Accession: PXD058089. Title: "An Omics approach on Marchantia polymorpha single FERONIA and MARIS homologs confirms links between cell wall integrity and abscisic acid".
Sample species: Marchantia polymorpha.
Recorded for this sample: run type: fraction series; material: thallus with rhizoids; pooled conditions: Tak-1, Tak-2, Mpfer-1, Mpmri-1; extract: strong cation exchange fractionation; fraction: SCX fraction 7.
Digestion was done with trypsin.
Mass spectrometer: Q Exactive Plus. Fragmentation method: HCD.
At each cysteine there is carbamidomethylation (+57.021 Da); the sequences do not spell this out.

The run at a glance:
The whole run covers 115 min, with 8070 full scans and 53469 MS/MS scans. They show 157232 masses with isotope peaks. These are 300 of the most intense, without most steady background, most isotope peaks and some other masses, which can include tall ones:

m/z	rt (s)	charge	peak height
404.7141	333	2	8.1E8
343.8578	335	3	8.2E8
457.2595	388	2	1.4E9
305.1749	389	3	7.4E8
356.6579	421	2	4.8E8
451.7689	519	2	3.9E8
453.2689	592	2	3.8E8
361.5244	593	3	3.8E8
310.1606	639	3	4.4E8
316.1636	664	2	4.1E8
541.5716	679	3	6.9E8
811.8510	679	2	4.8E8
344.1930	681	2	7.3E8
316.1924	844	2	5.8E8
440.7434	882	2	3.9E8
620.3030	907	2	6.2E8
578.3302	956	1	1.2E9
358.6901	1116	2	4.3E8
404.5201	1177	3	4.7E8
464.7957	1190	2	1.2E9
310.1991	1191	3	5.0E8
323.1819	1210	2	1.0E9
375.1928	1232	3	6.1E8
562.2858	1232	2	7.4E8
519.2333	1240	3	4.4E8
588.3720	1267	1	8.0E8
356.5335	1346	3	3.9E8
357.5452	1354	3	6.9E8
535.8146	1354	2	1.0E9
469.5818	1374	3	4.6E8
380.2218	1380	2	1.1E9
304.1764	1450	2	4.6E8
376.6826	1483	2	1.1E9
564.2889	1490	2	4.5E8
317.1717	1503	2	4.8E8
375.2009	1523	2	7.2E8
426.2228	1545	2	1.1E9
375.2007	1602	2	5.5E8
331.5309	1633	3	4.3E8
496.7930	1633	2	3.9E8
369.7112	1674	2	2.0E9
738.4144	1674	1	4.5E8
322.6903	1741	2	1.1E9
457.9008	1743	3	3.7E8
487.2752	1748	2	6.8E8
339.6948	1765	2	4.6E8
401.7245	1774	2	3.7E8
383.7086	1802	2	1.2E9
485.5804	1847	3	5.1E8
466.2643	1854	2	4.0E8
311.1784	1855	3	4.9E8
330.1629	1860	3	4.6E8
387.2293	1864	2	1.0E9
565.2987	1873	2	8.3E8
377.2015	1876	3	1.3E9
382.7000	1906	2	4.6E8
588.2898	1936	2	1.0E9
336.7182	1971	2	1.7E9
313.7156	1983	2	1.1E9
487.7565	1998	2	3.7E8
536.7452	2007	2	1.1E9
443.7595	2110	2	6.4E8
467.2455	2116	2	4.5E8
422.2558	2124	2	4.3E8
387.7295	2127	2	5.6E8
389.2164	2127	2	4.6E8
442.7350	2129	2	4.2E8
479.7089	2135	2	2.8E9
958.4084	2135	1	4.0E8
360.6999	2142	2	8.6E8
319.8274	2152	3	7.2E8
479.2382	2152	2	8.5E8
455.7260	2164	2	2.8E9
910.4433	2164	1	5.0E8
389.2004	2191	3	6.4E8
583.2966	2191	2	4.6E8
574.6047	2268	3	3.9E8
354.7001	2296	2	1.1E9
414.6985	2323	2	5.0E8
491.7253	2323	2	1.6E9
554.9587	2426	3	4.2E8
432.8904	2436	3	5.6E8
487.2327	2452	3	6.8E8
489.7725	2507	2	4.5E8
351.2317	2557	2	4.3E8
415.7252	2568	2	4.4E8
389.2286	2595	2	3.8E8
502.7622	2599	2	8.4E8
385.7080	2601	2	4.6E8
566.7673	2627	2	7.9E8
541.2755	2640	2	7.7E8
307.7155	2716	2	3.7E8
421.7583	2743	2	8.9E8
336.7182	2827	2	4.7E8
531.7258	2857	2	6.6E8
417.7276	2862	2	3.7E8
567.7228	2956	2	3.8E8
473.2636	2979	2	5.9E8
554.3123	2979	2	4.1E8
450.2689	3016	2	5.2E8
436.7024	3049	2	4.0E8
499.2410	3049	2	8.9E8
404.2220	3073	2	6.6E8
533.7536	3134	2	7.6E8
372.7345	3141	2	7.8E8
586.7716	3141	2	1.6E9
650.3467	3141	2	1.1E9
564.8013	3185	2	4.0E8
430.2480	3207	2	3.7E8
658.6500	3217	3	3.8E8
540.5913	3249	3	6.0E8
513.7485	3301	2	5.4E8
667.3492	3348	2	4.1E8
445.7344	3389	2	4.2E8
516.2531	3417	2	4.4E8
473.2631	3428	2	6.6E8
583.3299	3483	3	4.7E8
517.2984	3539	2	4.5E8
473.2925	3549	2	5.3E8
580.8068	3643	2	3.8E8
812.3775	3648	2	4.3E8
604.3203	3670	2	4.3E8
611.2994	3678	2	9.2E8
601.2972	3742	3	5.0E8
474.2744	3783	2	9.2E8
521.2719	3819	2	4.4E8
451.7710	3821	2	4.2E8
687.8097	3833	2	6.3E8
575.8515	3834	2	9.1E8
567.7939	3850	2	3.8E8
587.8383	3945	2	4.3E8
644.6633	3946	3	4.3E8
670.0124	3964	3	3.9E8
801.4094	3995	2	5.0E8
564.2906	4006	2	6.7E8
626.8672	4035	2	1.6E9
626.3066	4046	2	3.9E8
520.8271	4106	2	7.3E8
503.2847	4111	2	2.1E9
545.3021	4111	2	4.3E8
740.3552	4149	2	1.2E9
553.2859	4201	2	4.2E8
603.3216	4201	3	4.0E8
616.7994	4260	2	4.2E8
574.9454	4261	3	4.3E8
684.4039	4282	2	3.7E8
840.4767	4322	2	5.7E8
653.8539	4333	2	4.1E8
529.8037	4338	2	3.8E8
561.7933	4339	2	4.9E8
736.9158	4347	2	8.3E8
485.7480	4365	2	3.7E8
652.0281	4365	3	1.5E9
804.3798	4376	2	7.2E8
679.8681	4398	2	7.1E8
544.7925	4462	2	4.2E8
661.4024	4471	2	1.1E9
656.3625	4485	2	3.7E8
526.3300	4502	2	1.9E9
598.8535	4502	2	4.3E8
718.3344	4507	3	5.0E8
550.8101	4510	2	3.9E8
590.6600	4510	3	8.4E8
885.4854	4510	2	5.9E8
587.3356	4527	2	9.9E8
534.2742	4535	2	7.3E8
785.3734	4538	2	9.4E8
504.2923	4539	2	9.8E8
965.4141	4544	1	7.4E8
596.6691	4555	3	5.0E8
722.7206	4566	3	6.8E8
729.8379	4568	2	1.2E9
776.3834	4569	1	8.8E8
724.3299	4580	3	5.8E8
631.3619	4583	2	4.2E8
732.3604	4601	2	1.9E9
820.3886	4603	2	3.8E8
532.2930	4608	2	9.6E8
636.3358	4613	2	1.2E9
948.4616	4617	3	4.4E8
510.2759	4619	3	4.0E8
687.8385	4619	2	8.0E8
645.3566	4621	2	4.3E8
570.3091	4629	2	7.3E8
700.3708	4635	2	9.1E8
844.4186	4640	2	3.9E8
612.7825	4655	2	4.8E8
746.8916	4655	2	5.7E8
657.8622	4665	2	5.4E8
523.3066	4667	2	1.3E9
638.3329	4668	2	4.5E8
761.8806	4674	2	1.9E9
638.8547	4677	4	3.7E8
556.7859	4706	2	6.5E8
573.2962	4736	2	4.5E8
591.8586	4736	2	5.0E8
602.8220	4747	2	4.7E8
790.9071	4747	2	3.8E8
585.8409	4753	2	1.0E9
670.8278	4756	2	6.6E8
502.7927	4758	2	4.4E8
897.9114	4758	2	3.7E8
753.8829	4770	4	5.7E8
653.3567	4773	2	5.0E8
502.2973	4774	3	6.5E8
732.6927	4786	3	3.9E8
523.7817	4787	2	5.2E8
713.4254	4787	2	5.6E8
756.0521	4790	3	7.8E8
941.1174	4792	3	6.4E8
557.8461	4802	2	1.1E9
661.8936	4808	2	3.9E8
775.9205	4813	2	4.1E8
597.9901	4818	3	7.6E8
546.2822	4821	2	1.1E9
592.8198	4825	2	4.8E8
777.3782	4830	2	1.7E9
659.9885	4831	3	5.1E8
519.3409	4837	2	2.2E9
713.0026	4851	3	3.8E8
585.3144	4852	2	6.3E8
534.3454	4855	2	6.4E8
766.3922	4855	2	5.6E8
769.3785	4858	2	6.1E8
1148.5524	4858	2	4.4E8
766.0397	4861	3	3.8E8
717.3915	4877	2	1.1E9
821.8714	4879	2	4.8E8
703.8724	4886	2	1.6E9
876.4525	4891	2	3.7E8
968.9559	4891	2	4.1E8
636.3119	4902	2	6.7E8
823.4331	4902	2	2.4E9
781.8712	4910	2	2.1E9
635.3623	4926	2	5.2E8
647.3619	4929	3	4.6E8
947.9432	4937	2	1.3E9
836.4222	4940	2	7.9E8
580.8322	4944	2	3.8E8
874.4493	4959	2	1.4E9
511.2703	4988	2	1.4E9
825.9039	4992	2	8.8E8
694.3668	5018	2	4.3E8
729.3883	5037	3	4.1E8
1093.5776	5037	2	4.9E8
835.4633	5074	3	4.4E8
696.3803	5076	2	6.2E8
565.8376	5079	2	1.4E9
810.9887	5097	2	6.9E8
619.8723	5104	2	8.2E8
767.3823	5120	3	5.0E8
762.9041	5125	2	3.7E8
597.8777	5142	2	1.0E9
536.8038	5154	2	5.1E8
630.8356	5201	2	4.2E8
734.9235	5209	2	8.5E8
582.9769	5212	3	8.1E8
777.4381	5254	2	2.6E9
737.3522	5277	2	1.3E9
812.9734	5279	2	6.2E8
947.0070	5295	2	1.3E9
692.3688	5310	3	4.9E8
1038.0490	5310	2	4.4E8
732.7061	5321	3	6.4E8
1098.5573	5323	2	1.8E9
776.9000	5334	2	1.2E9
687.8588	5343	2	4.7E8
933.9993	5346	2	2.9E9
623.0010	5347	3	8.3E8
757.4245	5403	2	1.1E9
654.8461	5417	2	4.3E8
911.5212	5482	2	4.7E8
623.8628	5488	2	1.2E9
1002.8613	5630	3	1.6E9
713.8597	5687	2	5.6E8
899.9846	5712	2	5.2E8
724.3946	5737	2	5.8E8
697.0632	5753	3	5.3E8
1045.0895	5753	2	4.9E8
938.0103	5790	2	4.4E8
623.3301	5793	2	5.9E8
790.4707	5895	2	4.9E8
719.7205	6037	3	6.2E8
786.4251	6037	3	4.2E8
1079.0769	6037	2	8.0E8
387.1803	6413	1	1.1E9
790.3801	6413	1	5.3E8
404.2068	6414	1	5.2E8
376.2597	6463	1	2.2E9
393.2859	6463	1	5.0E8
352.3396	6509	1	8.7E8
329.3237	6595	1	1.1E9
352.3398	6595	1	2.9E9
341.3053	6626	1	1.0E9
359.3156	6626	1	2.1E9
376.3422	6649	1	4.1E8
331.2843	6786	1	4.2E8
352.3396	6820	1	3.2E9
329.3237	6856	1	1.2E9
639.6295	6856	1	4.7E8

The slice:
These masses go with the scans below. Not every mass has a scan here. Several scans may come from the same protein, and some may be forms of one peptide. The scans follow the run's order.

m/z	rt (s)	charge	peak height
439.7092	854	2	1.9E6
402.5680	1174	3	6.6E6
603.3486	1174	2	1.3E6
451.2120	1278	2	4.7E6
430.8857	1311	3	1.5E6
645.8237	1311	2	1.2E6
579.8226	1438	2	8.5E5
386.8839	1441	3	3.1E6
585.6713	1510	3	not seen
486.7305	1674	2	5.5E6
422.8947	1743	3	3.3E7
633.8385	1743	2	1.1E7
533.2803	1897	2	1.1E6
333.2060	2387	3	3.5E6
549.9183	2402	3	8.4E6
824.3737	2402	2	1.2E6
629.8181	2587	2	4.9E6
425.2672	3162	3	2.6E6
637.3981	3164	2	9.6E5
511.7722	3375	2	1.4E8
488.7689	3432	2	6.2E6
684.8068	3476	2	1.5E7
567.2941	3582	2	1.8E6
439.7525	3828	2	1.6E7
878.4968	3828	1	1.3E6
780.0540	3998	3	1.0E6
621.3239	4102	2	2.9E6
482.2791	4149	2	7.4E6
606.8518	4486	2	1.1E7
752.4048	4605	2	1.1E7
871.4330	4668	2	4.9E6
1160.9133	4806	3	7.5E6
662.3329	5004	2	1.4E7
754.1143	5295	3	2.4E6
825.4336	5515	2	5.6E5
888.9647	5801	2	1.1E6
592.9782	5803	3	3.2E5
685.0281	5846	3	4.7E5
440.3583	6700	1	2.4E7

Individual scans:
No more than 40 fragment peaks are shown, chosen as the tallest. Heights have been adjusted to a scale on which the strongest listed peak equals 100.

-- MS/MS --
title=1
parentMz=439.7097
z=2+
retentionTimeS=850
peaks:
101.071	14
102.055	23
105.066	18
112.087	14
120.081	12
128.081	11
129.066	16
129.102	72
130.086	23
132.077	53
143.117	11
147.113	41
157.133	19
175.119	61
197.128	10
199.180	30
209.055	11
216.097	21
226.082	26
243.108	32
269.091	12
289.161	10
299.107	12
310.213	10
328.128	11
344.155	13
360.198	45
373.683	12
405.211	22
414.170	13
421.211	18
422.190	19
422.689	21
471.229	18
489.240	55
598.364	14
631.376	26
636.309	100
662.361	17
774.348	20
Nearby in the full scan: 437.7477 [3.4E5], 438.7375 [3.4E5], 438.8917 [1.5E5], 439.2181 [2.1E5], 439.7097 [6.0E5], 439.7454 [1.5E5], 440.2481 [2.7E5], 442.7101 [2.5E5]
Interpreted peaks:
mz,ion
101.07,imm(Q)
102.06,imm(E)
112.09,imm(R-NH3)
120.08,imm(F)
175.12,y1
226.08,b2-NH3
243.11,b2
289.16,y2
360.20,y3
373.68,y6-H2O++
471.23,y4-H2O
489.24,y4
636.31,y5
Best hit: NQFEANR
Estimated confidence: 99%
Close rivals: none

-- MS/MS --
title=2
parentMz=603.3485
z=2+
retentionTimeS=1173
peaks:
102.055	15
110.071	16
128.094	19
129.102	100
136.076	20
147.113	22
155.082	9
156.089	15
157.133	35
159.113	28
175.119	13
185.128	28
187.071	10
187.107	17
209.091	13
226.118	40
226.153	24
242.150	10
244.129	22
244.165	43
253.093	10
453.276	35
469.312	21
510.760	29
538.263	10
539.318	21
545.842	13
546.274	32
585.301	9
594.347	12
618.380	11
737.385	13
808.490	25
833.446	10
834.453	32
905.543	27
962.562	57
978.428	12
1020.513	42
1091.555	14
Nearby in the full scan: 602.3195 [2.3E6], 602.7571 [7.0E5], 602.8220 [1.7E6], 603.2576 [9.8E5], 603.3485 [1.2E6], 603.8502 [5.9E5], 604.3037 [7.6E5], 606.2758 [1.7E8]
Interpreted peaks:
mz,ion
102.06,imm(E)
129.10,y1-H2O
147.11,y1
226.12,b2-H2O
226.15,y2-H2O
244.13,b2
244.17,y2
453.28,y8++
469.31,y4
594.35,precursor-H2O++
737.39,b7
808.49,y7
905.54,y8
962.56,y9
Best hit: DKGPPIEPKPK
Estimated confidence: 99%
Close rivals: none

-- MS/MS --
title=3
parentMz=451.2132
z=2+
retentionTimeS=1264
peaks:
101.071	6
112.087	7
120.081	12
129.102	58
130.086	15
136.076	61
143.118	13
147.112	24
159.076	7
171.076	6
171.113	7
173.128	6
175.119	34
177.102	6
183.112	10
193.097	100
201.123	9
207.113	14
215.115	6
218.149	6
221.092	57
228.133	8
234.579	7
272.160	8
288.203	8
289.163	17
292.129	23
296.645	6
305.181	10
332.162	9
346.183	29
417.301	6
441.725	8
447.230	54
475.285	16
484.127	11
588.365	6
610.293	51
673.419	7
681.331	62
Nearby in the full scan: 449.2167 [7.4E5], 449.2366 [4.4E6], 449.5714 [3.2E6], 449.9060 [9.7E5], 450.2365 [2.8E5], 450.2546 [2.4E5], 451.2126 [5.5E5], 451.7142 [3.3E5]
Interpreted peaks:
mz,ion
112.09,imm(R-NH3)
136.08,imm(Y)
159.08,internal-TG
175.12,y1
193.10,a2
215.12,y2-NH3
221.09,b2
289.16,y3
292.13,b3
296.65,y6-H2O++
332.16,y7-H2O++
346.18,y4
447.23,y5
610.29,y6
681.33,y7
Best hit: GYAYTGGGR
Estimated confidence: 99%
Close rivals: none

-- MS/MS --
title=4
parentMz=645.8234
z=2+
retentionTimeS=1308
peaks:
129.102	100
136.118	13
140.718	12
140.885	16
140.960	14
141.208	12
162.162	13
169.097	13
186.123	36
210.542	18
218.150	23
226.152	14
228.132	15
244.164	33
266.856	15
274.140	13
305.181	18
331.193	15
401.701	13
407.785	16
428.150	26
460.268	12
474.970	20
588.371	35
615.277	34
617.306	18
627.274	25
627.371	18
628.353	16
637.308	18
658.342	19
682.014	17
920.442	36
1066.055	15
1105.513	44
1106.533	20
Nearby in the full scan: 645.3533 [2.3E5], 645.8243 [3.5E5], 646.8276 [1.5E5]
Interpreted peaks:
mz,ion
129.10,y1-H2O
169.10,b2-NH3
186.12,b2
226.15,y2-H2O
244.16,y2
331.19,y3
615.28,b6-H2O
617.31,y11++
637.31,precursor-NH3++
658.34,y6
920.44,y8
1105.51,y10
Best hit: GKGQFDVNNSPK
Estimated confidence: 99%
Close rivals: none

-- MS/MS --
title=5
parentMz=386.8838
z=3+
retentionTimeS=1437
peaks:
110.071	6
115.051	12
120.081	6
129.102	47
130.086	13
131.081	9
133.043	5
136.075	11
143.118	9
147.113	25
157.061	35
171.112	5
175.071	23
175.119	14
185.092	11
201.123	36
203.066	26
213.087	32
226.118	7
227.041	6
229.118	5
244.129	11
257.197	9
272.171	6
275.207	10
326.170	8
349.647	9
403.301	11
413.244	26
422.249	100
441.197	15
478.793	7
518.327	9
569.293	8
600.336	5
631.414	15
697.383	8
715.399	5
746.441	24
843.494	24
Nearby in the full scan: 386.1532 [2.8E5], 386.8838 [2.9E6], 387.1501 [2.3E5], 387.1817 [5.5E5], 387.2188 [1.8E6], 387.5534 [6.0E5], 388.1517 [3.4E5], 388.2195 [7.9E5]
Interpreted peaks:
mz,ion
129.10,y1-H2O
130.09,y1-NH3
147.11,y1
175.07,a2
185.09,internal-PD-CO
201.12,internal-DI-CO
203.07,b2
213.09,internal-PD
229.12,internal-DI
244.13,internal-DK
257.20,y2-H2O
275.21,y2
326.17,internal-DIP
403.30,y3
413.24,y7-H2O++
422.25,y7++
441.20,internal-DIPD
478.79,y8++
518.33,y4
569.29,internal-PDIDK
631.41,y5
697.38,internal-PDIDKK
746.44,y6
843.49,y7
Best hit: SDIPDIDKKK
Estimated confidence: 99%
Close rivals: none

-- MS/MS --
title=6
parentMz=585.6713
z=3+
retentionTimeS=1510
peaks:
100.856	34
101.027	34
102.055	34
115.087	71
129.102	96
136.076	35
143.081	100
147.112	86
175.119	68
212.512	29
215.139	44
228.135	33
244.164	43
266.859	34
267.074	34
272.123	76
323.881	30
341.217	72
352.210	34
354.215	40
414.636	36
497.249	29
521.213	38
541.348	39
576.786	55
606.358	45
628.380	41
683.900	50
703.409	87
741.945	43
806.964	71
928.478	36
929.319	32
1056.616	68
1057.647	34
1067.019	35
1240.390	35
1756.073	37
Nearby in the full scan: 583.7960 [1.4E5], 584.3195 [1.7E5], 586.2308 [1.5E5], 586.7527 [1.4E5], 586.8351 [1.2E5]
Interpreted peaks:
mz,ion
102.06,imm(E)
115.09,a2
129.10,y1-H2O
143.08,b2
147.11,y1
228.14,internal-VQ
244.16,y2
272.12,b3
341.22,y3
352.21,y7++
354.22,internal-KPQ
606.36,y6
628.38,y12++
683.90,y13-NH3++
703.41,y7
741.95,y14++
1056.62,y10
Best hit: AAEVQAKPQKPPPAPPK as its M+1 isotope
Estimated confidence: 99%
Close rivals: none

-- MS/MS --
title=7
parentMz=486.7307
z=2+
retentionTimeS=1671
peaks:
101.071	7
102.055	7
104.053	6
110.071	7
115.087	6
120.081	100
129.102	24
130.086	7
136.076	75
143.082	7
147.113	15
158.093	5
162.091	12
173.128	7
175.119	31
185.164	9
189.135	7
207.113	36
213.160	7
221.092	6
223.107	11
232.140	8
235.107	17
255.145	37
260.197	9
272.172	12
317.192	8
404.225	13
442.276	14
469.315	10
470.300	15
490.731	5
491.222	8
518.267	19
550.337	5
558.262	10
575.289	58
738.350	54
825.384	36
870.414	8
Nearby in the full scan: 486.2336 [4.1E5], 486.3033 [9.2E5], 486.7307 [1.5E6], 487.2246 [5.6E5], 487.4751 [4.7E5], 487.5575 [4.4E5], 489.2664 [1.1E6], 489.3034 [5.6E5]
Interpreted peaks: none
Best hit: none found

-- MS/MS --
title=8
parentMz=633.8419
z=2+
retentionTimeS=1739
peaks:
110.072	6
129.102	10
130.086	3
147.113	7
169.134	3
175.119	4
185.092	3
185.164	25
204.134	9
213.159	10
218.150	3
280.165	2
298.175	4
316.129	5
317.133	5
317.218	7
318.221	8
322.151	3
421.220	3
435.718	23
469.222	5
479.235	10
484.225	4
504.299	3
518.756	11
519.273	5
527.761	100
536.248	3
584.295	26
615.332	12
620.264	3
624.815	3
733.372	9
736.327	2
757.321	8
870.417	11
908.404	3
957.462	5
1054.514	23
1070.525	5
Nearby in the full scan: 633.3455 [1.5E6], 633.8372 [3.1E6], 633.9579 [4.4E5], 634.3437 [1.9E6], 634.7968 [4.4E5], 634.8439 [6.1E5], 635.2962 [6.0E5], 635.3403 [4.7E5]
Interpreted peaks:
mz,ion
110.07,imm(H)
129.10,y1-H2O
130.09,y1-NH3
147.11,y1
185.09,internal-PS
185.16,a2
213.16,b2
218.15,y2
280.17,internal-LPS-H2O
298.18,internal-LPS
322.15,internal-PSH
421.22,internal-PSHV
435.72,y8++
479.24,y9++
518.76,y10-H2O++
519.27,y5
527.76,y10++
536.25,internal-PSHVD
733.37,y7
957.46,y9
1054.51,y10
Best hit: VLPSHVDAETAK
Estimated confidence: 90%
Close rivals: none

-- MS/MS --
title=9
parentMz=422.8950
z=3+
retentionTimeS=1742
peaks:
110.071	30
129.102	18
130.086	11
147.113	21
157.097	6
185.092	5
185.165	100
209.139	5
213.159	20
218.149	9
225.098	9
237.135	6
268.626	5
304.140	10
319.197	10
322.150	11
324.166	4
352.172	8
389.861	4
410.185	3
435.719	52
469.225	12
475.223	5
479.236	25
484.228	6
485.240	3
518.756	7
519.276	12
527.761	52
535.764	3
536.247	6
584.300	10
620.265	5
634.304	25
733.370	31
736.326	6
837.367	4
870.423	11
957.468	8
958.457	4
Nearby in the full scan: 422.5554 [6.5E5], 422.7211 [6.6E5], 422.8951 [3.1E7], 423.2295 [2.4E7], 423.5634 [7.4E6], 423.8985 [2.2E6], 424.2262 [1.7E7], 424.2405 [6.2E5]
Same neutral mass as scan 8, at another charge and at about the same time. Shared peaks include scan 8's y1, y2, y5, y7, y8++, y9, y9++ and y10++.
Interpreted peaks:
mz,ion
110.07,imm(H)
129.10,y1-H2O
130.09,y1-NH3
147.11,y1
157.10,internal-PS-CO
185.09,internal-PS
185.17,a2
209.14,internal-HV-CO
213.16,b2
218.15,y2
225.10,internal-SH
237.14,internal-HV
304.14,internal-PSH-H2O
319.20,y3
322.15,internal-PSH
324.17,internal-SHV
435.72,y8++
479.24,y9++
518.76,y10-H2O++
519.28,y5
527.76,y10++
536.25,internal-PSHVD
584.30,y11++
634.30,y6
733.37,y7
870.42,y8
957.47,y9
Best hit: VLPSHVDAETAK
Estimated confidence: 99%
Close rivals: none

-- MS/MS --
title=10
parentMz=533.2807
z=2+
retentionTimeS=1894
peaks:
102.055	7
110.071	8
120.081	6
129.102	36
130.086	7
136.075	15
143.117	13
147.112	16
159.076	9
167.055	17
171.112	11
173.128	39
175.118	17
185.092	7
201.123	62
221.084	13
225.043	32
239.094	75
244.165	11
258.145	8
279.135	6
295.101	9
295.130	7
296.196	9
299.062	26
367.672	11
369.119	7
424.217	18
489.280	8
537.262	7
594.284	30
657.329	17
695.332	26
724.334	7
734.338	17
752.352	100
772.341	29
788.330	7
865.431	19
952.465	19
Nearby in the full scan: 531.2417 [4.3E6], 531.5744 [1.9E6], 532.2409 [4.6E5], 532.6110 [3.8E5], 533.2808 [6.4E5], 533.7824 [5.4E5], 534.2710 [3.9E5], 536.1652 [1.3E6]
Interpreted peaks:
mz,ion
143.12,internal-IG-CO
159.08,internal-GT
171.11,internal-IG
173.13,a2
175.12,y1
201.12,b2
258.15,internal-SIG
296.20,b3-H2O
367.67,y8-H2O++
424.22,y9-H2O++
537.26,y5
594.28,y6
695.33,y7
734.34,y8-H2O
752.35,y8
865.43,y9
952.47,y10
Best hit: LSIGTGSTSSR
Estimated confidence: 99%
Close rivals: none

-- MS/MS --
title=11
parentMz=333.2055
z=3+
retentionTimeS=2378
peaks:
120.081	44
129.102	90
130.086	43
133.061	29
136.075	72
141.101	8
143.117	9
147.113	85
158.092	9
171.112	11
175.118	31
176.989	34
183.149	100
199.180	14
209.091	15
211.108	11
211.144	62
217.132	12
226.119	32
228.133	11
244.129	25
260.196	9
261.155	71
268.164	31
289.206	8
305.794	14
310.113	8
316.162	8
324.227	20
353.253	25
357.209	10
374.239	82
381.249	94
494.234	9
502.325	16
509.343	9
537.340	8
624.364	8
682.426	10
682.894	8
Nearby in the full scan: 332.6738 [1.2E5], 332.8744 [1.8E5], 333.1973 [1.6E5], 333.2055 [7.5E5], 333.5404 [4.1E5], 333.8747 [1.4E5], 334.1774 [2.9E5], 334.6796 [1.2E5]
Interpreted peaks: none
Best hit: no reliable match

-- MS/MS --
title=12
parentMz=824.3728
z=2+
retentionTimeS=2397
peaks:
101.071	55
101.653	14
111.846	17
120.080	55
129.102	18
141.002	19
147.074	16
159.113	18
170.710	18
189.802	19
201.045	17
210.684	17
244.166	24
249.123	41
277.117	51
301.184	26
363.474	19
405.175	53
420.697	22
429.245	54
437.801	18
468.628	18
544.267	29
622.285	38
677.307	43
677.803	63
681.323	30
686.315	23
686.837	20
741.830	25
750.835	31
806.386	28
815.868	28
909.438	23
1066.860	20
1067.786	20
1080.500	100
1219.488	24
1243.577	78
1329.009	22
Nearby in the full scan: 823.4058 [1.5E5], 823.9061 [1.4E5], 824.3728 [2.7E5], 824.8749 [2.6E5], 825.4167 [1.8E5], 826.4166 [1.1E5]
Interpreted peaks:
mz,ion
101.07,imm(Q)
120.08,imm(F)
129.10,y1-H2O
244.17,y2
249.12,a2
277.12,b2
301.18,y3
405.18,b3
429.25,y4
544.27,y5
622.29,y11++
677.31,y12-H2O++
677.80,y12-NH3++
681.32,y6
686.32,y12++
741.83,y13-H2O++
750.84,y13++
815.87,precursor-NH3++
909.44,y8
1080.50,y10
1219.49,b10
1243.58,y11
Best hit: FEQYGNDLHDQGPK
Estimated confidence: 99%
Close rivals: none

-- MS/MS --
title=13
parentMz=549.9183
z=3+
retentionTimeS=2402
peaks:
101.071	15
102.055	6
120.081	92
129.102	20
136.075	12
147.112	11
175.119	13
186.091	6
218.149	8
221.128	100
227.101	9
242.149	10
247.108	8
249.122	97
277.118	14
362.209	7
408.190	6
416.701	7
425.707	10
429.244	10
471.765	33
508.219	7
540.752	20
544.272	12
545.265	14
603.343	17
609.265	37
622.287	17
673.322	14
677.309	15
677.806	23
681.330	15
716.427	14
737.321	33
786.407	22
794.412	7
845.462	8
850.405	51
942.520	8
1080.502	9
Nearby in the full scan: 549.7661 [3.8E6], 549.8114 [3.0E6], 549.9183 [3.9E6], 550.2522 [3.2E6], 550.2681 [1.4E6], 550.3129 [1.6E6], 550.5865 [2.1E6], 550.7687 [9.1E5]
Same neutral mass as scan 12, at another charge and at about the same time. The peaks in common include that scan's b2, y4, y5, y6, y10 and y11++.
Interpreted peaks:
mz,ion
101.07,imm(Q)
102.06,imm(E)
120.08,imm(F)
129.10,y1-H2O
136.08,imm(Y)
147.11,y1
249.12,a2
277.12,b2
429.24,y4
540.75,y10++
544.27,y5
622.29,y11++
677.31,y12-H2O++
677.81,y12-NH3++
681.33,y6
794.41,y7
1080.50,y10
Best hit: FEQYGNDLHDQGPK
Estimated confidence: 99%
Close rivals: none
Apparently also in the isolation window: TFLQTM(ox)ADR (2+), giving y1 175.12, b3 362.21, y4 508.22, y5 609.27, y6 737.32, y7 850.41

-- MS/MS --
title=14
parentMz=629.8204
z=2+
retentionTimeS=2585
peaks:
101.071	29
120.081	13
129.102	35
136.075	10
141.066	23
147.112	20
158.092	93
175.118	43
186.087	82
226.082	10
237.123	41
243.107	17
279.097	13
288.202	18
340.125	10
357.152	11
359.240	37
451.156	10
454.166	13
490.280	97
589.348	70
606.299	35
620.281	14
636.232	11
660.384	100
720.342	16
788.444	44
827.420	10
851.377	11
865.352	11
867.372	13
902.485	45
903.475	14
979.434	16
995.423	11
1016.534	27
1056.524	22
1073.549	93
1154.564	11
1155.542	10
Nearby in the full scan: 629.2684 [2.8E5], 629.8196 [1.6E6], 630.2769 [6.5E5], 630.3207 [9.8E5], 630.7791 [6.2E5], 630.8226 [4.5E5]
Interpreted peaks:
mz,ion
101.07,imm(Q)
158.09,a2
175.12,y1
186.09,b2
226.08,b3-NH3
243.11,b3
288.20,y2
340.13,b4-NH3
357.15,b4
359.24,y3
454.17,b5-NH3
490.28,y4
589.35,y5
660.38,y6
788.44,y7
902.49,y8
1016.53,y9
1056.52,y10-NH3
1073.55,y10
Best hit: NAGNNQAVMALR
Estimated confidence: 99%
Close rivals: none

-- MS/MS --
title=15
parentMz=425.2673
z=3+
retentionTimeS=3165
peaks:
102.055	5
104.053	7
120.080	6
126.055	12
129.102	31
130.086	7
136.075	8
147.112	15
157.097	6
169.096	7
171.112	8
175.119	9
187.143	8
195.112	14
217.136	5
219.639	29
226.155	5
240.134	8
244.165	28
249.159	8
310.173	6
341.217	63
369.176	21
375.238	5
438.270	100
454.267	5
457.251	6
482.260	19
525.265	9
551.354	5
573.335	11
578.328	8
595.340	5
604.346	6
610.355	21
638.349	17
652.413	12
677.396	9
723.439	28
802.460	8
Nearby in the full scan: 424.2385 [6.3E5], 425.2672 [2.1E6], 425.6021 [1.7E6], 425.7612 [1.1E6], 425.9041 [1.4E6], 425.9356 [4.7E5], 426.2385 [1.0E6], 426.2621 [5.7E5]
Interpreted peaks:
mz,ion
102.06,imm(E)
129.10,y1-H2O
130.09,y1-NH3
147.11,y1
169.10,internal-PA
171.11,y3++
195.11,internal-PP
219.64,y4++
226.16,y2-H2O
240.13,internal-PAA
244.17,y2
341.22,y3
369.18,internal-PAAE
438.27,y4
482.26,internal-PAAEL
551.35,y5
595.34,internal-PAAELI
610.36,b6
723.44,b7
Best hit: IKPAAELIPPPK
Estimated confidence: 99%
Close rivals: none

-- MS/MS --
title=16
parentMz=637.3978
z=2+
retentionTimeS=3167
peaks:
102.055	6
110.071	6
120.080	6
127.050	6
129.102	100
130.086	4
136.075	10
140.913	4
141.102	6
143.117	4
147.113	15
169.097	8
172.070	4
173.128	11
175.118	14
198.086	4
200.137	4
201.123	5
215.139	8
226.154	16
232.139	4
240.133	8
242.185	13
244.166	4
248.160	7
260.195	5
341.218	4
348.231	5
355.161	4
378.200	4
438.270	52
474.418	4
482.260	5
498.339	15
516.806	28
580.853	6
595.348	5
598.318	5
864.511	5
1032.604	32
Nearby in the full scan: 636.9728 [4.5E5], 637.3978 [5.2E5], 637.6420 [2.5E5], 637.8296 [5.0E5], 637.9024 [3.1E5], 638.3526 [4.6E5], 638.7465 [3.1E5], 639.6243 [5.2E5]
Same neutral mass as scan 15, in a different charge state and at about the same time. The peaks in common include that scan's y1, y2, y3 and y4.
Interpreted peaks:
mz,ion
102.06,imm(E)
129.10,y1-H2O
130.09,y1-NH3
147.11,y1
226.15,y2-H2O
240.13,internal-PAA
242.19,b2
244.17,y2
341.22,y3
438.27,y4
482.26,internal-PAAEL
516.81,y10++
580.85,y11++
864.51,y8
1032.60,y10
Best hit: IKPAAELIPPPK
Estimated confidence: 99%
Close rivals: none

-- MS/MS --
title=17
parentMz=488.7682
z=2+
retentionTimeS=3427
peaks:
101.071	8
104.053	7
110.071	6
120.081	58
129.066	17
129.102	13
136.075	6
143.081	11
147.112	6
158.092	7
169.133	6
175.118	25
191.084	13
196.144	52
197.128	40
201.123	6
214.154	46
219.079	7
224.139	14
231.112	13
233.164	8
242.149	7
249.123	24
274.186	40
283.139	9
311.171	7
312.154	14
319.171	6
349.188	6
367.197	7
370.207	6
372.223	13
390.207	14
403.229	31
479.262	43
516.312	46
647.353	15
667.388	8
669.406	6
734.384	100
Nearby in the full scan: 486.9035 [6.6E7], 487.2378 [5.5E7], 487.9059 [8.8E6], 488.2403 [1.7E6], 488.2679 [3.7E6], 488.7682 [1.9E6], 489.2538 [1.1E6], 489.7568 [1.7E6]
Interpreted peaks:
mz,ion
101.07,a1
104.05,imm(M)
158.09,y1-NH3
175.12,y1
191.08,internal-SM-CO
201.12,internal-IS
214.15,a2
219.08,internal-SM
224.14,b2-H2O
242.15,b2
274.19,y2
311.17,b3-H2O
312.15,b3-NH3
403.23,y3
479.26,precursor-H2O++
516.31,y4
647.35,y5
734.38,y6
Best hit: QISMIEVR as its M+1 isotope
Estimated confidence: 99%
Close rivals: none

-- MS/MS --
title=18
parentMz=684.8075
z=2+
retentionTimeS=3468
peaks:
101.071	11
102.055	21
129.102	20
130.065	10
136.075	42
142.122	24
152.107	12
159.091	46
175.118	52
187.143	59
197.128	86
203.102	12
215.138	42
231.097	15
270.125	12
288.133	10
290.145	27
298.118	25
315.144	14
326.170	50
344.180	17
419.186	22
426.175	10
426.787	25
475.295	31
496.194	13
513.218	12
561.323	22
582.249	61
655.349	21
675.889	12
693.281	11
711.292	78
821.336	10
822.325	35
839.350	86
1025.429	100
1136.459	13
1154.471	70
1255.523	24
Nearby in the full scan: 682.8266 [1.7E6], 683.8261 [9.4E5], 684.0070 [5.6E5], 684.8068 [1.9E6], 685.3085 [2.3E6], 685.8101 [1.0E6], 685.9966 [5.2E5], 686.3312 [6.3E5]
Interpreted peaks:
mz,ion
101.07,imm(Q)
102.06,imm(E)
136.08,imm(Y)
159.09,imm(W)
175.12,y1
187.14,a2
197.13,b2-H2O
203.10,internal-TE-CO
215.14,b2
231.10,internal-TE
290.15,y2
315.14,internal-WQ
326.17,b3-H2O
344.18,b3
419.19,y3
513.22,y7++
582.25,y4
693.28,y5-H2O
711.29,y5
821.34,y6-H2O
822.33,y6-NH3
839.35,y6
1025.43,y7
1136.46,y8-H2O
1154.47,y8
1255.52,y9
Best hit: LTEWQEYEDR
Estimated confidence: 99%
Close rivals: none

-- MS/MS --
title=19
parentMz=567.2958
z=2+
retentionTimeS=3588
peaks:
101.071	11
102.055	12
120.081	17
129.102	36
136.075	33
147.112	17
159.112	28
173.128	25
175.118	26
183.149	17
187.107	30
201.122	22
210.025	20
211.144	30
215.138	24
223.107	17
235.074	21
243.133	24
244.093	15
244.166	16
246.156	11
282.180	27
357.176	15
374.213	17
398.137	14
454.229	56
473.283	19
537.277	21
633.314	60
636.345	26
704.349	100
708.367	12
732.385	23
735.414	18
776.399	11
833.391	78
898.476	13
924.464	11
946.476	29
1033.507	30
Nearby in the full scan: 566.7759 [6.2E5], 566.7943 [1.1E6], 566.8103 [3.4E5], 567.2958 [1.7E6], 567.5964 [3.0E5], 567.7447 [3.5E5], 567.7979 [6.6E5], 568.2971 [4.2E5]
Interpreted peaks:
mz,ion
101.07,imm(Q)
102.06,imm(E)
159.11,a2
173.13,internal-SL-CO
175.12,y1
187.11,b2
201.12,internal-SL
215.14,internal-LE-CO
243.13,internal-LE
246.16,y2
282.18,b3-H2O
374.21,y3
473.28,y4
633.31,y5
704.35,y6
833.39,y7
946.48,y8
1033.51,y9
Best hit: VSLEACVQAR as its M+1 isotope
Estimated confidence: 90%
Close rivals: none

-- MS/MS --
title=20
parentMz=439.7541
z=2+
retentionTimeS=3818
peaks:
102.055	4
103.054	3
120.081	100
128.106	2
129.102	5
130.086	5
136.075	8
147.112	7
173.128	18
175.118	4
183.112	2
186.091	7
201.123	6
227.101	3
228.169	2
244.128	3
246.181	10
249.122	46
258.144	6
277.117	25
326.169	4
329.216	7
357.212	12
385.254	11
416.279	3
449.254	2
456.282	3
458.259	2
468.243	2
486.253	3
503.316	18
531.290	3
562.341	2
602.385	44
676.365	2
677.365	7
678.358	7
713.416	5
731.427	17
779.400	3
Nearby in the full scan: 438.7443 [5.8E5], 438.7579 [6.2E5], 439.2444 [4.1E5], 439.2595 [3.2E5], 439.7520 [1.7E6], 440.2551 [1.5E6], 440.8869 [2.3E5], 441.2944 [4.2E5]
Interpreted peaks:
mz,ion
102.06,imm(E)
120.08,imm(F)
129.10,y1-H2O
130.09,y1-NH3
147.11,y1
228.17,y2-H2O
244.13,internal-VSG
246.18,y2
249.12,a2
258.14,internal-SGL
277.12,b2
357.21,y7-H2O++
503.32,y5
602.39,y6
713.42,y7-H2O
731.43,y7
Best hit: FEVSGLVK
Estimated confidence: 99%
Close rivals: none

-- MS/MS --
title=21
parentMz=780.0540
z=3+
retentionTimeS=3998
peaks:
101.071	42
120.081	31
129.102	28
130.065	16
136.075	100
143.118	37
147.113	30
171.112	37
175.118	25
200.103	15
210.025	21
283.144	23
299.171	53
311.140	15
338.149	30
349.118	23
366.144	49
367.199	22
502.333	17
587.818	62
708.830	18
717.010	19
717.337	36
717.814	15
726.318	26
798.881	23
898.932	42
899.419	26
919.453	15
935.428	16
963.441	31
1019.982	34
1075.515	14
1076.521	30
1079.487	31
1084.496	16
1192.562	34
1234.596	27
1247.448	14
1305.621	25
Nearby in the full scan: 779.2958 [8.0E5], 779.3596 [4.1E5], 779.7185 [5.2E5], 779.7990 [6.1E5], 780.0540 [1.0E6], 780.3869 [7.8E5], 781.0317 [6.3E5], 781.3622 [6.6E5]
Interpreted peaks:
mz,ion
101.07,imm(Q)
129.10,y1-H2O
136.08,imm(Y)
143.12,a2
147.11,y1
171.11,b2
200.10,internal-AQ
299.17,b3
502.33,y4
708.83,y13-NH3++
717.34,y13++
798.88,y14++
898.93,y16++
963.44,y17++
1019.98,y18++
1075.52,y19-NH3++
1076.52,y9
1234.60,y11
1305.62,y12
Best hit: VAQLEAEYQASAGECEVLNKK as its M+1 isotope
Estimated confidence: 99%
Close rivals: none

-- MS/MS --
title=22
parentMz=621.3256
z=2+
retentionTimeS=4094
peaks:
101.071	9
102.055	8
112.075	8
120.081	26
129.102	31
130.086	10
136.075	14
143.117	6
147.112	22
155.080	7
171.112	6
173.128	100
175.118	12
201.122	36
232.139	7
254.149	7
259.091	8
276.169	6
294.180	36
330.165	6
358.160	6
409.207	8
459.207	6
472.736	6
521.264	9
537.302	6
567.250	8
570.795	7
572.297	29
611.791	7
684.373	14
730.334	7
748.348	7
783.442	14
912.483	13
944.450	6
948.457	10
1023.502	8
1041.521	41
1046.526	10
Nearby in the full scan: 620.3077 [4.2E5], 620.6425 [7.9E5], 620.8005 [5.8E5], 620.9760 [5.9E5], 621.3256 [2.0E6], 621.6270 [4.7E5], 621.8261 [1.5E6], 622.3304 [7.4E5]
Interpreted peaks:
mz,ion
102.06,imm(E)
120.08,imm(F)
129.10,y1-H2O
130.09,y1-NH3
147.11,y1
173.13,a2
201.12,b2
259.09,internal-EE
276.17,y2-H2O
294.18,y2
330.17,b3
358.16,internal-VEE
409.21,y3
459.21,b4
521.26,y8++
537.30,y4
570.80,y9++
684.37,y5
783.44,y6
912.48,y7
948.46,b8
1023.50,y8-H2O
1041.52,y8
Best hit: TVEEVFKDFK
Estimated confidence: 99%
Close rivals: none

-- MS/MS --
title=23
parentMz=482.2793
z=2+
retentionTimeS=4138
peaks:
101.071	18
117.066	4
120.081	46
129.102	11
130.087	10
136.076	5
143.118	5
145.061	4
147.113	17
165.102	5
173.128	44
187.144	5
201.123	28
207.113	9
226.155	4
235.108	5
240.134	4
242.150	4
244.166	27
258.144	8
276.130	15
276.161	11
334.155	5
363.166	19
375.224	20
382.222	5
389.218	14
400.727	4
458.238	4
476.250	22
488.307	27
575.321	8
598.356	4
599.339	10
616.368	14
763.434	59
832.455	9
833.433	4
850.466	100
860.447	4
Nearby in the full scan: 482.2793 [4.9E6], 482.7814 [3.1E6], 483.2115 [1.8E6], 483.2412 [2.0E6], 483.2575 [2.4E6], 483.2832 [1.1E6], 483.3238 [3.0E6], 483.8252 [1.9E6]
Interpreted peaks:
mz,ion
101.07,imm(Q)
120.08,imm(F)
129.10,y1-H2O
130.09,y1-NH3
147.11,y1
173.13,a2
201.12,b2
207.11,internal-SF-CO
235.11,internal-SF
242.15,internal-QL
258.14,y2-H2O
363.17,internal-SFQ
375.22,y3
382.22,y6++
389.22,internal-FQL
458.24,b4-H2O
476.25,b4
488.31,y4
598.36,y5-H2O
599.34,y5-NH3
616.37,y5
763.43,y6
832.46,y7-H2O
833.43,y7-NH3
850.47,y7
Best hit: ISFQLVEK
Estimated confidence: 99%
Close rivals: none

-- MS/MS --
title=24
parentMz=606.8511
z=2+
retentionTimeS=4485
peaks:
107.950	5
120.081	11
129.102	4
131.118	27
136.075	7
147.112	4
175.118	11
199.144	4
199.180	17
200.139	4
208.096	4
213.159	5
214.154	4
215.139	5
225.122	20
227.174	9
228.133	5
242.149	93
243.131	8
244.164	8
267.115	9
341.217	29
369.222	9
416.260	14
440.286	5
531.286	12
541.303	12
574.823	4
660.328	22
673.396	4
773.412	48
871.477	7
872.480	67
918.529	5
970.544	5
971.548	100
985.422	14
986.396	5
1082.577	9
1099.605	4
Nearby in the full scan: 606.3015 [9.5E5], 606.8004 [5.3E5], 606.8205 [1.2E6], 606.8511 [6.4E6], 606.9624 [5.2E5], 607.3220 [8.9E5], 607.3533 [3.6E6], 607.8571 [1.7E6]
Interpreted peaks:
mz,ion
175.12,y1
199.14,internal-VV
200.14,internal-QV-CO
213.16,internal-VL
214.15,a2
215.14,internal-LE-CO
225.12,b2-NH3
228.13,internal-QV
242.15,b2
243.13,internal-LE
341.22,b3
416.26,y3
440.29,b4
531.29,y4
541.30,y9-H2O++
660.33,y5
773.41,y6
872.48,y7
971.55,y8
1082.58,y9-NH3
1099.61,y9
Best hit: IQVVLEDLQR
Estimated confidence: 99%
Close rivals: none

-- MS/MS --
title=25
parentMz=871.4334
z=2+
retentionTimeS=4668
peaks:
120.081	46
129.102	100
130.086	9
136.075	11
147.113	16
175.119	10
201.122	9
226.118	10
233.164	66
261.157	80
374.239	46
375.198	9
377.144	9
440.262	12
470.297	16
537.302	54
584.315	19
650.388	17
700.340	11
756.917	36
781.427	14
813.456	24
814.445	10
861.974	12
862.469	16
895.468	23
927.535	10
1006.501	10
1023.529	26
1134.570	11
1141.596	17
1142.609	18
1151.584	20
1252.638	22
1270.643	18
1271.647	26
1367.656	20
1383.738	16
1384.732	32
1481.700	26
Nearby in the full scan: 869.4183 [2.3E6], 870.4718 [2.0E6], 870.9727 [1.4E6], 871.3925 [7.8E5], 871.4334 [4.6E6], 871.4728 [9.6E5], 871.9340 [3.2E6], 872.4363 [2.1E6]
Interpreted peaks:
mz,ion
120.08,imm(F)
129.10,y1-H2O
130.09,y1-NH3
136.08,imm(Y)
147.11,y1
233.16,a2
261.16,b2
374.24,y3
375.20,b3
377.14,internal-FND
537.30,y4
650.39,y5
781.43,y6
895.47,y7
1006.50,y8-NH3
1023.53,y8
1134.57,y9-NH3
1151.58,y9
1252.64,y10
1367.66,y11
1481.70,b12
Best hit: LFNDTQQNMLYLNK
Estimated confidence: 99%
Close rivals: none

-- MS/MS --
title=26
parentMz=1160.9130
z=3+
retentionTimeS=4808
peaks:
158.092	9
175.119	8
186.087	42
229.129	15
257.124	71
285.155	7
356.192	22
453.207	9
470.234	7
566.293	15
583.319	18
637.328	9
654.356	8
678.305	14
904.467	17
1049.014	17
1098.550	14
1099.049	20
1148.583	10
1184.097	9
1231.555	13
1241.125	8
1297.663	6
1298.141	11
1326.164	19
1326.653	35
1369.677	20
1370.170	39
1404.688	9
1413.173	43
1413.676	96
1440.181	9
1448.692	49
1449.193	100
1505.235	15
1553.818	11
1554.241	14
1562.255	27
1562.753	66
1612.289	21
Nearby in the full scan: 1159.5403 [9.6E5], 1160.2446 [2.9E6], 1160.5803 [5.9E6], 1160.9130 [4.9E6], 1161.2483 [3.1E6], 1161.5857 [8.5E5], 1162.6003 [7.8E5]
Interpreted peaks:
mz,ion
158.09,a2
175.12,y1
186.09,b2
229.13,a3
257.12,b3
285.16,internal-AVN
356.19,b4
453.21,b5-NH3
470.23,b5
566.29,b6-NH3
583.32,b6
637.33,b7-NH3
654.36,b7
678.31,y6
904.47,y16++
1049.01,y19++
1098.55,y20++
1099.05,y20++ isotope
1231.56,y11
1241.13,y23++
1298.14,y24++
1326.65,y25++
1370.17,y26++
1413.68,y27++
1440.18,y28-H2O++
1449.19,y28++
1554.24,y30-NH3++
1562.75,y30++
1612.29,y31++
Best hit: NAAVNLASSGNN(deam)AVVSSDRPPLLPLNNDASSEER as its M+1 isotope
Estimated confidence: 45%
Close rivals: NAAVNLASSGNNAVVSSDRPPLLPLNNDASSEER as its M+2 isotope (25%); NAAVNLASSGN(deam)NAVVSSDRPPLLPLNNDASSEER as its M+1 isotope (20%)

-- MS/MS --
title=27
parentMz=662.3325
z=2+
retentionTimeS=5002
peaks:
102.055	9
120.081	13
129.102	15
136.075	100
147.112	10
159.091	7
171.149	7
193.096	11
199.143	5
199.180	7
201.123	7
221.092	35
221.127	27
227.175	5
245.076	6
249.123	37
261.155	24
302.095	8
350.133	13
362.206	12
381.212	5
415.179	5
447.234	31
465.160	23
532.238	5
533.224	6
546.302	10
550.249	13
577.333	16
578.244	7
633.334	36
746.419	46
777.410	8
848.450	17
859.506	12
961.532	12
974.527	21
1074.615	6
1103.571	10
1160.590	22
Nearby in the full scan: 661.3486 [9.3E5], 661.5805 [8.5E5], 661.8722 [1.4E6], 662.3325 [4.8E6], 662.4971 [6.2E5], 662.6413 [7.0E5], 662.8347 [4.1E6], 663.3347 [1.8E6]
Interpreted peaks:
mz,ion
102.06,imm(E)
129.10,y1-H2O
136.08,imm(Y)
147.11,y1
159.09,imm(W)
193.10,a2
199.18,internal-IL-CO
201.12,internal-LS
221.09,b2
227.18,internal-IL
245.08,internal-ED
261.16,y2
302.10,internal-GED
350.13,b3
415.18,internal-GEDI
447.23,y3
465.16,b4
546.30,y4
550.25,a5
578.24,b5
633.33,y5
746.42,y6
859.51,y7
974.53,y8
1103.57,y9
1160.59,y10
Best hit: YGEDILSVWNK
Estimated confidence: 99%
Close rivals: none

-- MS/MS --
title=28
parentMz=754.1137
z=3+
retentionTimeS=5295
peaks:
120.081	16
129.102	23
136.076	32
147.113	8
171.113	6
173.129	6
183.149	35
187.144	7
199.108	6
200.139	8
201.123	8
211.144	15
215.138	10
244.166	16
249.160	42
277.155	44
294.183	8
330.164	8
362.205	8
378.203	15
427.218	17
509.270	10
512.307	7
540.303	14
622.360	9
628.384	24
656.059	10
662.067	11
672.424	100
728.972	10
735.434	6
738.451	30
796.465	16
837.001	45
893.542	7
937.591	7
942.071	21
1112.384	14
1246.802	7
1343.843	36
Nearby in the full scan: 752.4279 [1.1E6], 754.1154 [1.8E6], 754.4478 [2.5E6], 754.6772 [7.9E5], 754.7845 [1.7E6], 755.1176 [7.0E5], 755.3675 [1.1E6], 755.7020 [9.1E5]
Interpreted peaks:
mz,ion
129.10,y1-H2O
136.08,imm(Y)
147.11,y1
171.11,internal-VA
173.13,internal-IS-CO
183.15,internal-PI-CO
187.14,internal-LT-CO
199.11,internal-TP
200.14,internal-AK
201.12,internal-IS
211.14,internal-PI
215.14,internal-LT
244.17,y2
249.16,a2
277.16,b2
294.18,internal-PPV
330.16,internal-ISE
378.20,b3
427.22,internal-PISE
540.30,internal-PISEL
628.38,y18+++
662.07,y19+++
672.42,y13++
728.97,y14++
738.45,y7
837.00,y16++
893.54,y17++
937.59,y9
942.07,y18++
1343.84,y13
Best hit: YLTPISELPPVLAKPVALNPK
Estimated confidence: 99%
Close rivals: none

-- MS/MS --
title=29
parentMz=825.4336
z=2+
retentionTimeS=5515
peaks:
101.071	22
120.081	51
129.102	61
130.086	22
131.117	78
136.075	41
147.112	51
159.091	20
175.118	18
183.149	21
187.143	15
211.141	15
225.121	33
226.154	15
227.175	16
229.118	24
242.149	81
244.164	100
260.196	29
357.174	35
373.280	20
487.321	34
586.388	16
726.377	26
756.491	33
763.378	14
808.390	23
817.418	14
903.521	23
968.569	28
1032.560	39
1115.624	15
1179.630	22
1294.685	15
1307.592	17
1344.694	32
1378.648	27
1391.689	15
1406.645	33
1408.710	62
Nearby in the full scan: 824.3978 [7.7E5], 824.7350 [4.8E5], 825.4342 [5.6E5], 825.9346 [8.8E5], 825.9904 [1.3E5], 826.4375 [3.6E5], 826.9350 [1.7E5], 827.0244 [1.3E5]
Interpreted peaks:
mz,ion
101.07,imm(Q)
120.08,imm(F)
129.10,y1-H2O
130.09,y1-NH3
147.11,y1
225.12,b2-NH3
227.18,internal-LL
242.15,b2
260.20,y2
357.17,b3
373.28,y3
487.32,y4
586.39,y5
756.49,y7
903.52,y8
968.57,y9-CH4SO
1032.56,y9
1179.63,y10
1391.69,y12-NH3
1408.71,y12
Best hit: LQDNFEM(ox)GLVNLLK
Estimated confidence: 99%
Close rivals: none

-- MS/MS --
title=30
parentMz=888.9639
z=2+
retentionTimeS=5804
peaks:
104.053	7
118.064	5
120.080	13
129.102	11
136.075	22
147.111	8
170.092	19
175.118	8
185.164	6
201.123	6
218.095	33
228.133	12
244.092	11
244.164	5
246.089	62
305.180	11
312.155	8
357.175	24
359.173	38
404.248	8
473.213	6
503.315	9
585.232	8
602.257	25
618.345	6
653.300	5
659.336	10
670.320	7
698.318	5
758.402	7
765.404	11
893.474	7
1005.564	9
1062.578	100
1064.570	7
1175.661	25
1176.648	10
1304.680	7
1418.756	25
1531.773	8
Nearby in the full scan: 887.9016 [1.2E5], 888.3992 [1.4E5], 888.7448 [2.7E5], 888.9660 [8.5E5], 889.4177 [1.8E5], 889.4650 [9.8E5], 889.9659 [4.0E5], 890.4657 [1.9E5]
Interpreted peaks:
mz,ion
104.05,imm(M)
120.08,imm(F)
129.10,y1-H2O
147.11,y1
201.12,internal-TV
218.10,a2
228.13,internal-IN
244.09,internal-NE
246.09,b2
305.18,y3
357.18,internal-INE
359.17,b3
404.25,y4
473.21,b4
503.32,y5
585.23,b5-NH3
602.26,b5
618.35,y6
659.34,internal-PTVFDV
698.32,b6-NH3
765.40,y7
1062.58,y10
1175.66,y11
1418.76,y13
Best hit: NMINELPTVFDVVTGK
Estimated confidence: 99%
Close rivals: none

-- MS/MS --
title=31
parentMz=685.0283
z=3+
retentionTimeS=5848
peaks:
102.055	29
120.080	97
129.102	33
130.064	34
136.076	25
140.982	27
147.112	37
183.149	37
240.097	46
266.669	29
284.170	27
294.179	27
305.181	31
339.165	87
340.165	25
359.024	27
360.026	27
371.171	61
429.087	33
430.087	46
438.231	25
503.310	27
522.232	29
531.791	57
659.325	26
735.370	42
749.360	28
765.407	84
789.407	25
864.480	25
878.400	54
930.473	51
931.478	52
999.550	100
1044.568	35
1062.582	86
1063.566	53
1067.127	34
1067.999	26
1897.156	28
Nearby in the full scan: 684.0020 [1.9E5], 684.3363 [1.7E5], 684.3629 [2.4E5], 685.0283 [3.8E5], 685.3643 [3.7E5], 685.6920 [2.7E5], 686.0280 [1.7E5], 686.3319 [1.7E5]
Relative to scan 30, the neutral mass is about 276.15 Da heavier. The peaks in common include that scan's y1, y3, y5, y7 and y10. Shifted by that mass: that scan's b2 to 522.23 (b4 here), b4 to 749.36 (b6 here), b5 to 878.40 (b7 here).
Interpreted peaks:
mz,ion
102.06,imm(E)
120.08,imm(F)
129.10,y1-H2O
147.11,y1
305.18,y3
503.31,y5
522.23,b4
531.79,y10++
749.36,b6
765.41,y7
864.48,y8
878.40,b7
1044.57,y10-H2O
1062.58,y10
Best hit: LFNM(ox)INELPTVFDVVTGK
Estimated confidence: 99%
Close rivals: none

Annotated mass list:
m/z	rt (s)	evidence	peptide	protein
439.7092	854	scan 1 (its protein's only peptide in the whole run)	NQFEANR	Uncharacterized protein (A0A176W3F0) (rests on one peptide)
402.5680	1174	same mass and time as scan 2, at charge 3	DKGPPIEPKPK	HMA domain-containing protein (A0A2R6XB97)
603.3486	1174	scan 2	DKGPPIEPKPK	HMA domain-containing protein (A0A2R6XB97)
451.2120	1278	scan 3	GYAYTGGGR	Nitrate reductase (A0A2R6XC86)
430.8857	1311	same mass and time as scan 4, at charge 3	GKGQFDVNNSPK	Nitrate reductase (A0A2R6XC86)
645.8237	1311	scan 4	GKGQFDVNNSPK	Nitrate reductase (A0A2R6XC86)
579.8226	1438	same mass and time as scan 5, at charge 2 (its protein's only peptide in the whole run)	SDIPDIDKKK	Autophagy-related protein (A0A176W124) (rests on one peptide)
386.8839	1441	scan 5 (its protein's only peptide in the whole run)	SDIPDIDKKK	Autophagy-related protein (A0A176W124) (rests on one peptide)
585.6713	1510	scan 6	AAEVQAKPQKPPPAPPK as its M+1 isotope	PHD-type domain-containing protein (A0AAF6AKG2)
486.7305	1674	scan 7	unknown	-
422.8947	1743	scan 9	VLPSHVDAETAK	Nitrate reductase (A0A2R6XC86)
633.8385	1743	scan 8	VLPSHVDAETAK	Nitrate reductase (A0A2R6XC86)
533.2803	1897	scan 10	LSIGTGSTSSR	Cyclin-dependent kinase inhibitor domain-containing protein (A0AAF6AVU9)
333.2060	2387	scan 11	unknown	-
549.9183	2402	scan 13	FEQYGNDLHDQGPK	Nitrate reductase (A0A2R6XC86)
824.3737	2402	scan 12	FEQYGNDLHDQGPK	Nitrate reductase (A0A2R6XC86)
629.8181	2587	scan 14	NAGNNQAVMALR	mRNA cap-binding protein (A0AAF6BNP0)
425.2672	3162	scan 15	IKPAAELIPPPK	HMA domain-containing protein (A0A2R6XB97)
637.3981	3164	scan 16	IKPAAELIPPPK	HMA domain-containing protein (A0A2R6XB97)
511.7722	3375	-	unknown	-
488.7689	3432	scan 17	QISMIEVR as its M+1 isotope	Nitrate reductase (A0A2R6XC86)
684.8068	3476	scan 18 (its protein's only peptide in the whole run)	LTEWQEYEDR	NTF2-like domain-containing protein (A0AAF6AQ80) (rests on one peptide)
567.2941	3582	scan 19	VSLEACVQAR as its M+1 isotope	rbcL
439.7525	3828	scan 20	FEVSGLVK	Nitrate reductase (A0A2R6XC86)
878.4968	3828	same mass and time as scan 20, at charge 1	FEVSGLVK	Nitrate reductase (A0A2R6XC86)
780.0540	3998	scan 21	VAQLEAEYQASAGECEVLNKK as its M+1 isotope	starch synthase (A0A176WH60)
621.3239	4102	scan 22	TVEEVFKDFK	PHD-type domain-containing protein (A0AAF6AKG2)
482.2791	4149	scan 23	ISFQLVEK	Nitrate reductase (A0A2R6XC86)
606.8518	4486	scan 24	IQVVLEDLQR	starch synthase (A0A176WH60)
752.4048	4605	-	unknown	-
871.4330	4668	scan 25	LFNDTQQNMLYLNK	starch synthase (A0A176WH60)
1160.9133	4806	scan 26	NAAVNLASSGNN(deam)AVVSSDRPPLLPLNNDASSEER as its M+1 isotope (uncertain)	mRNA cap-binding protein (A0AAF6BNP0)
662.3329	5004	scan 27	YGEDILSVWNK	mRNA cap-binding protein (A0AAF6BNP0)
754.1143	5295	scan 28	YLTPISELPPVLAKPVALNPK	Nitrate reductase (A0A2R6XC86)
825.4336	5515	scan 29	LQDNFEM(ox)GLVNLLK	starch synthase (A0A176WH60)
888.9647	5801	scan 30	NMINELPTVFDVVTGK	PHD-type domain-containing protein (A0AAF6AKG2)
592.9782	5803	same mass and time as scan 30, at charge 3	NMINELPTVFDVVTGK	PHD-type domain-containing protein (A0AAF6AKG2)
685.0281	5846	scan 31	LFNM(ox)INELPTVFDVVTGK	PHD-type domain-containing protein (A0AAF6AKG2)
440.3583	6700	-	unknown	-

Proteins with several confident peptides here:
- Scans 2, 15 and 16: 2 peptides of HMA domain-containing protein (MARPO_0025s0037, A0A2R6XB97). These scans cover residues 20-30 and 309-320 of its 322 residues.
- Scans 3, 4, 8, 9, 12, 13, 17, 20, 23 and 28: 8 peptides of Nitrate reductase (MARPO_0023s0052, A0A2R6XC86). These scans cover residues 123-136, 245-252, 418-429, 472-480, 634-641, 733-753, 756-763 and 864-875 of its 1005 residues.
- Scans 6, 22, 30 and 31: 4 peptides of PHD-type domain-containing protein (Mp_1g01670, A0AAF6AKG2). These scans cover residues 12-21, 122-139 and 180-196 of its 267 residues.
- Scans 14, 26 and 27: 3 peptides of mRNA cap-binding protein (Mp_6g05050, A0AAF6BNP0). These scans cover residues 17-50 and 200-222 of its 259 residues.
- Scans 21, 24, 25 and 29: 4 peptides of starch synthase (AXG93_3384s1460, A0A176WH60). These scans cover residues 46-59, 82-102, 393-406 and 512-521 of its 659 residues.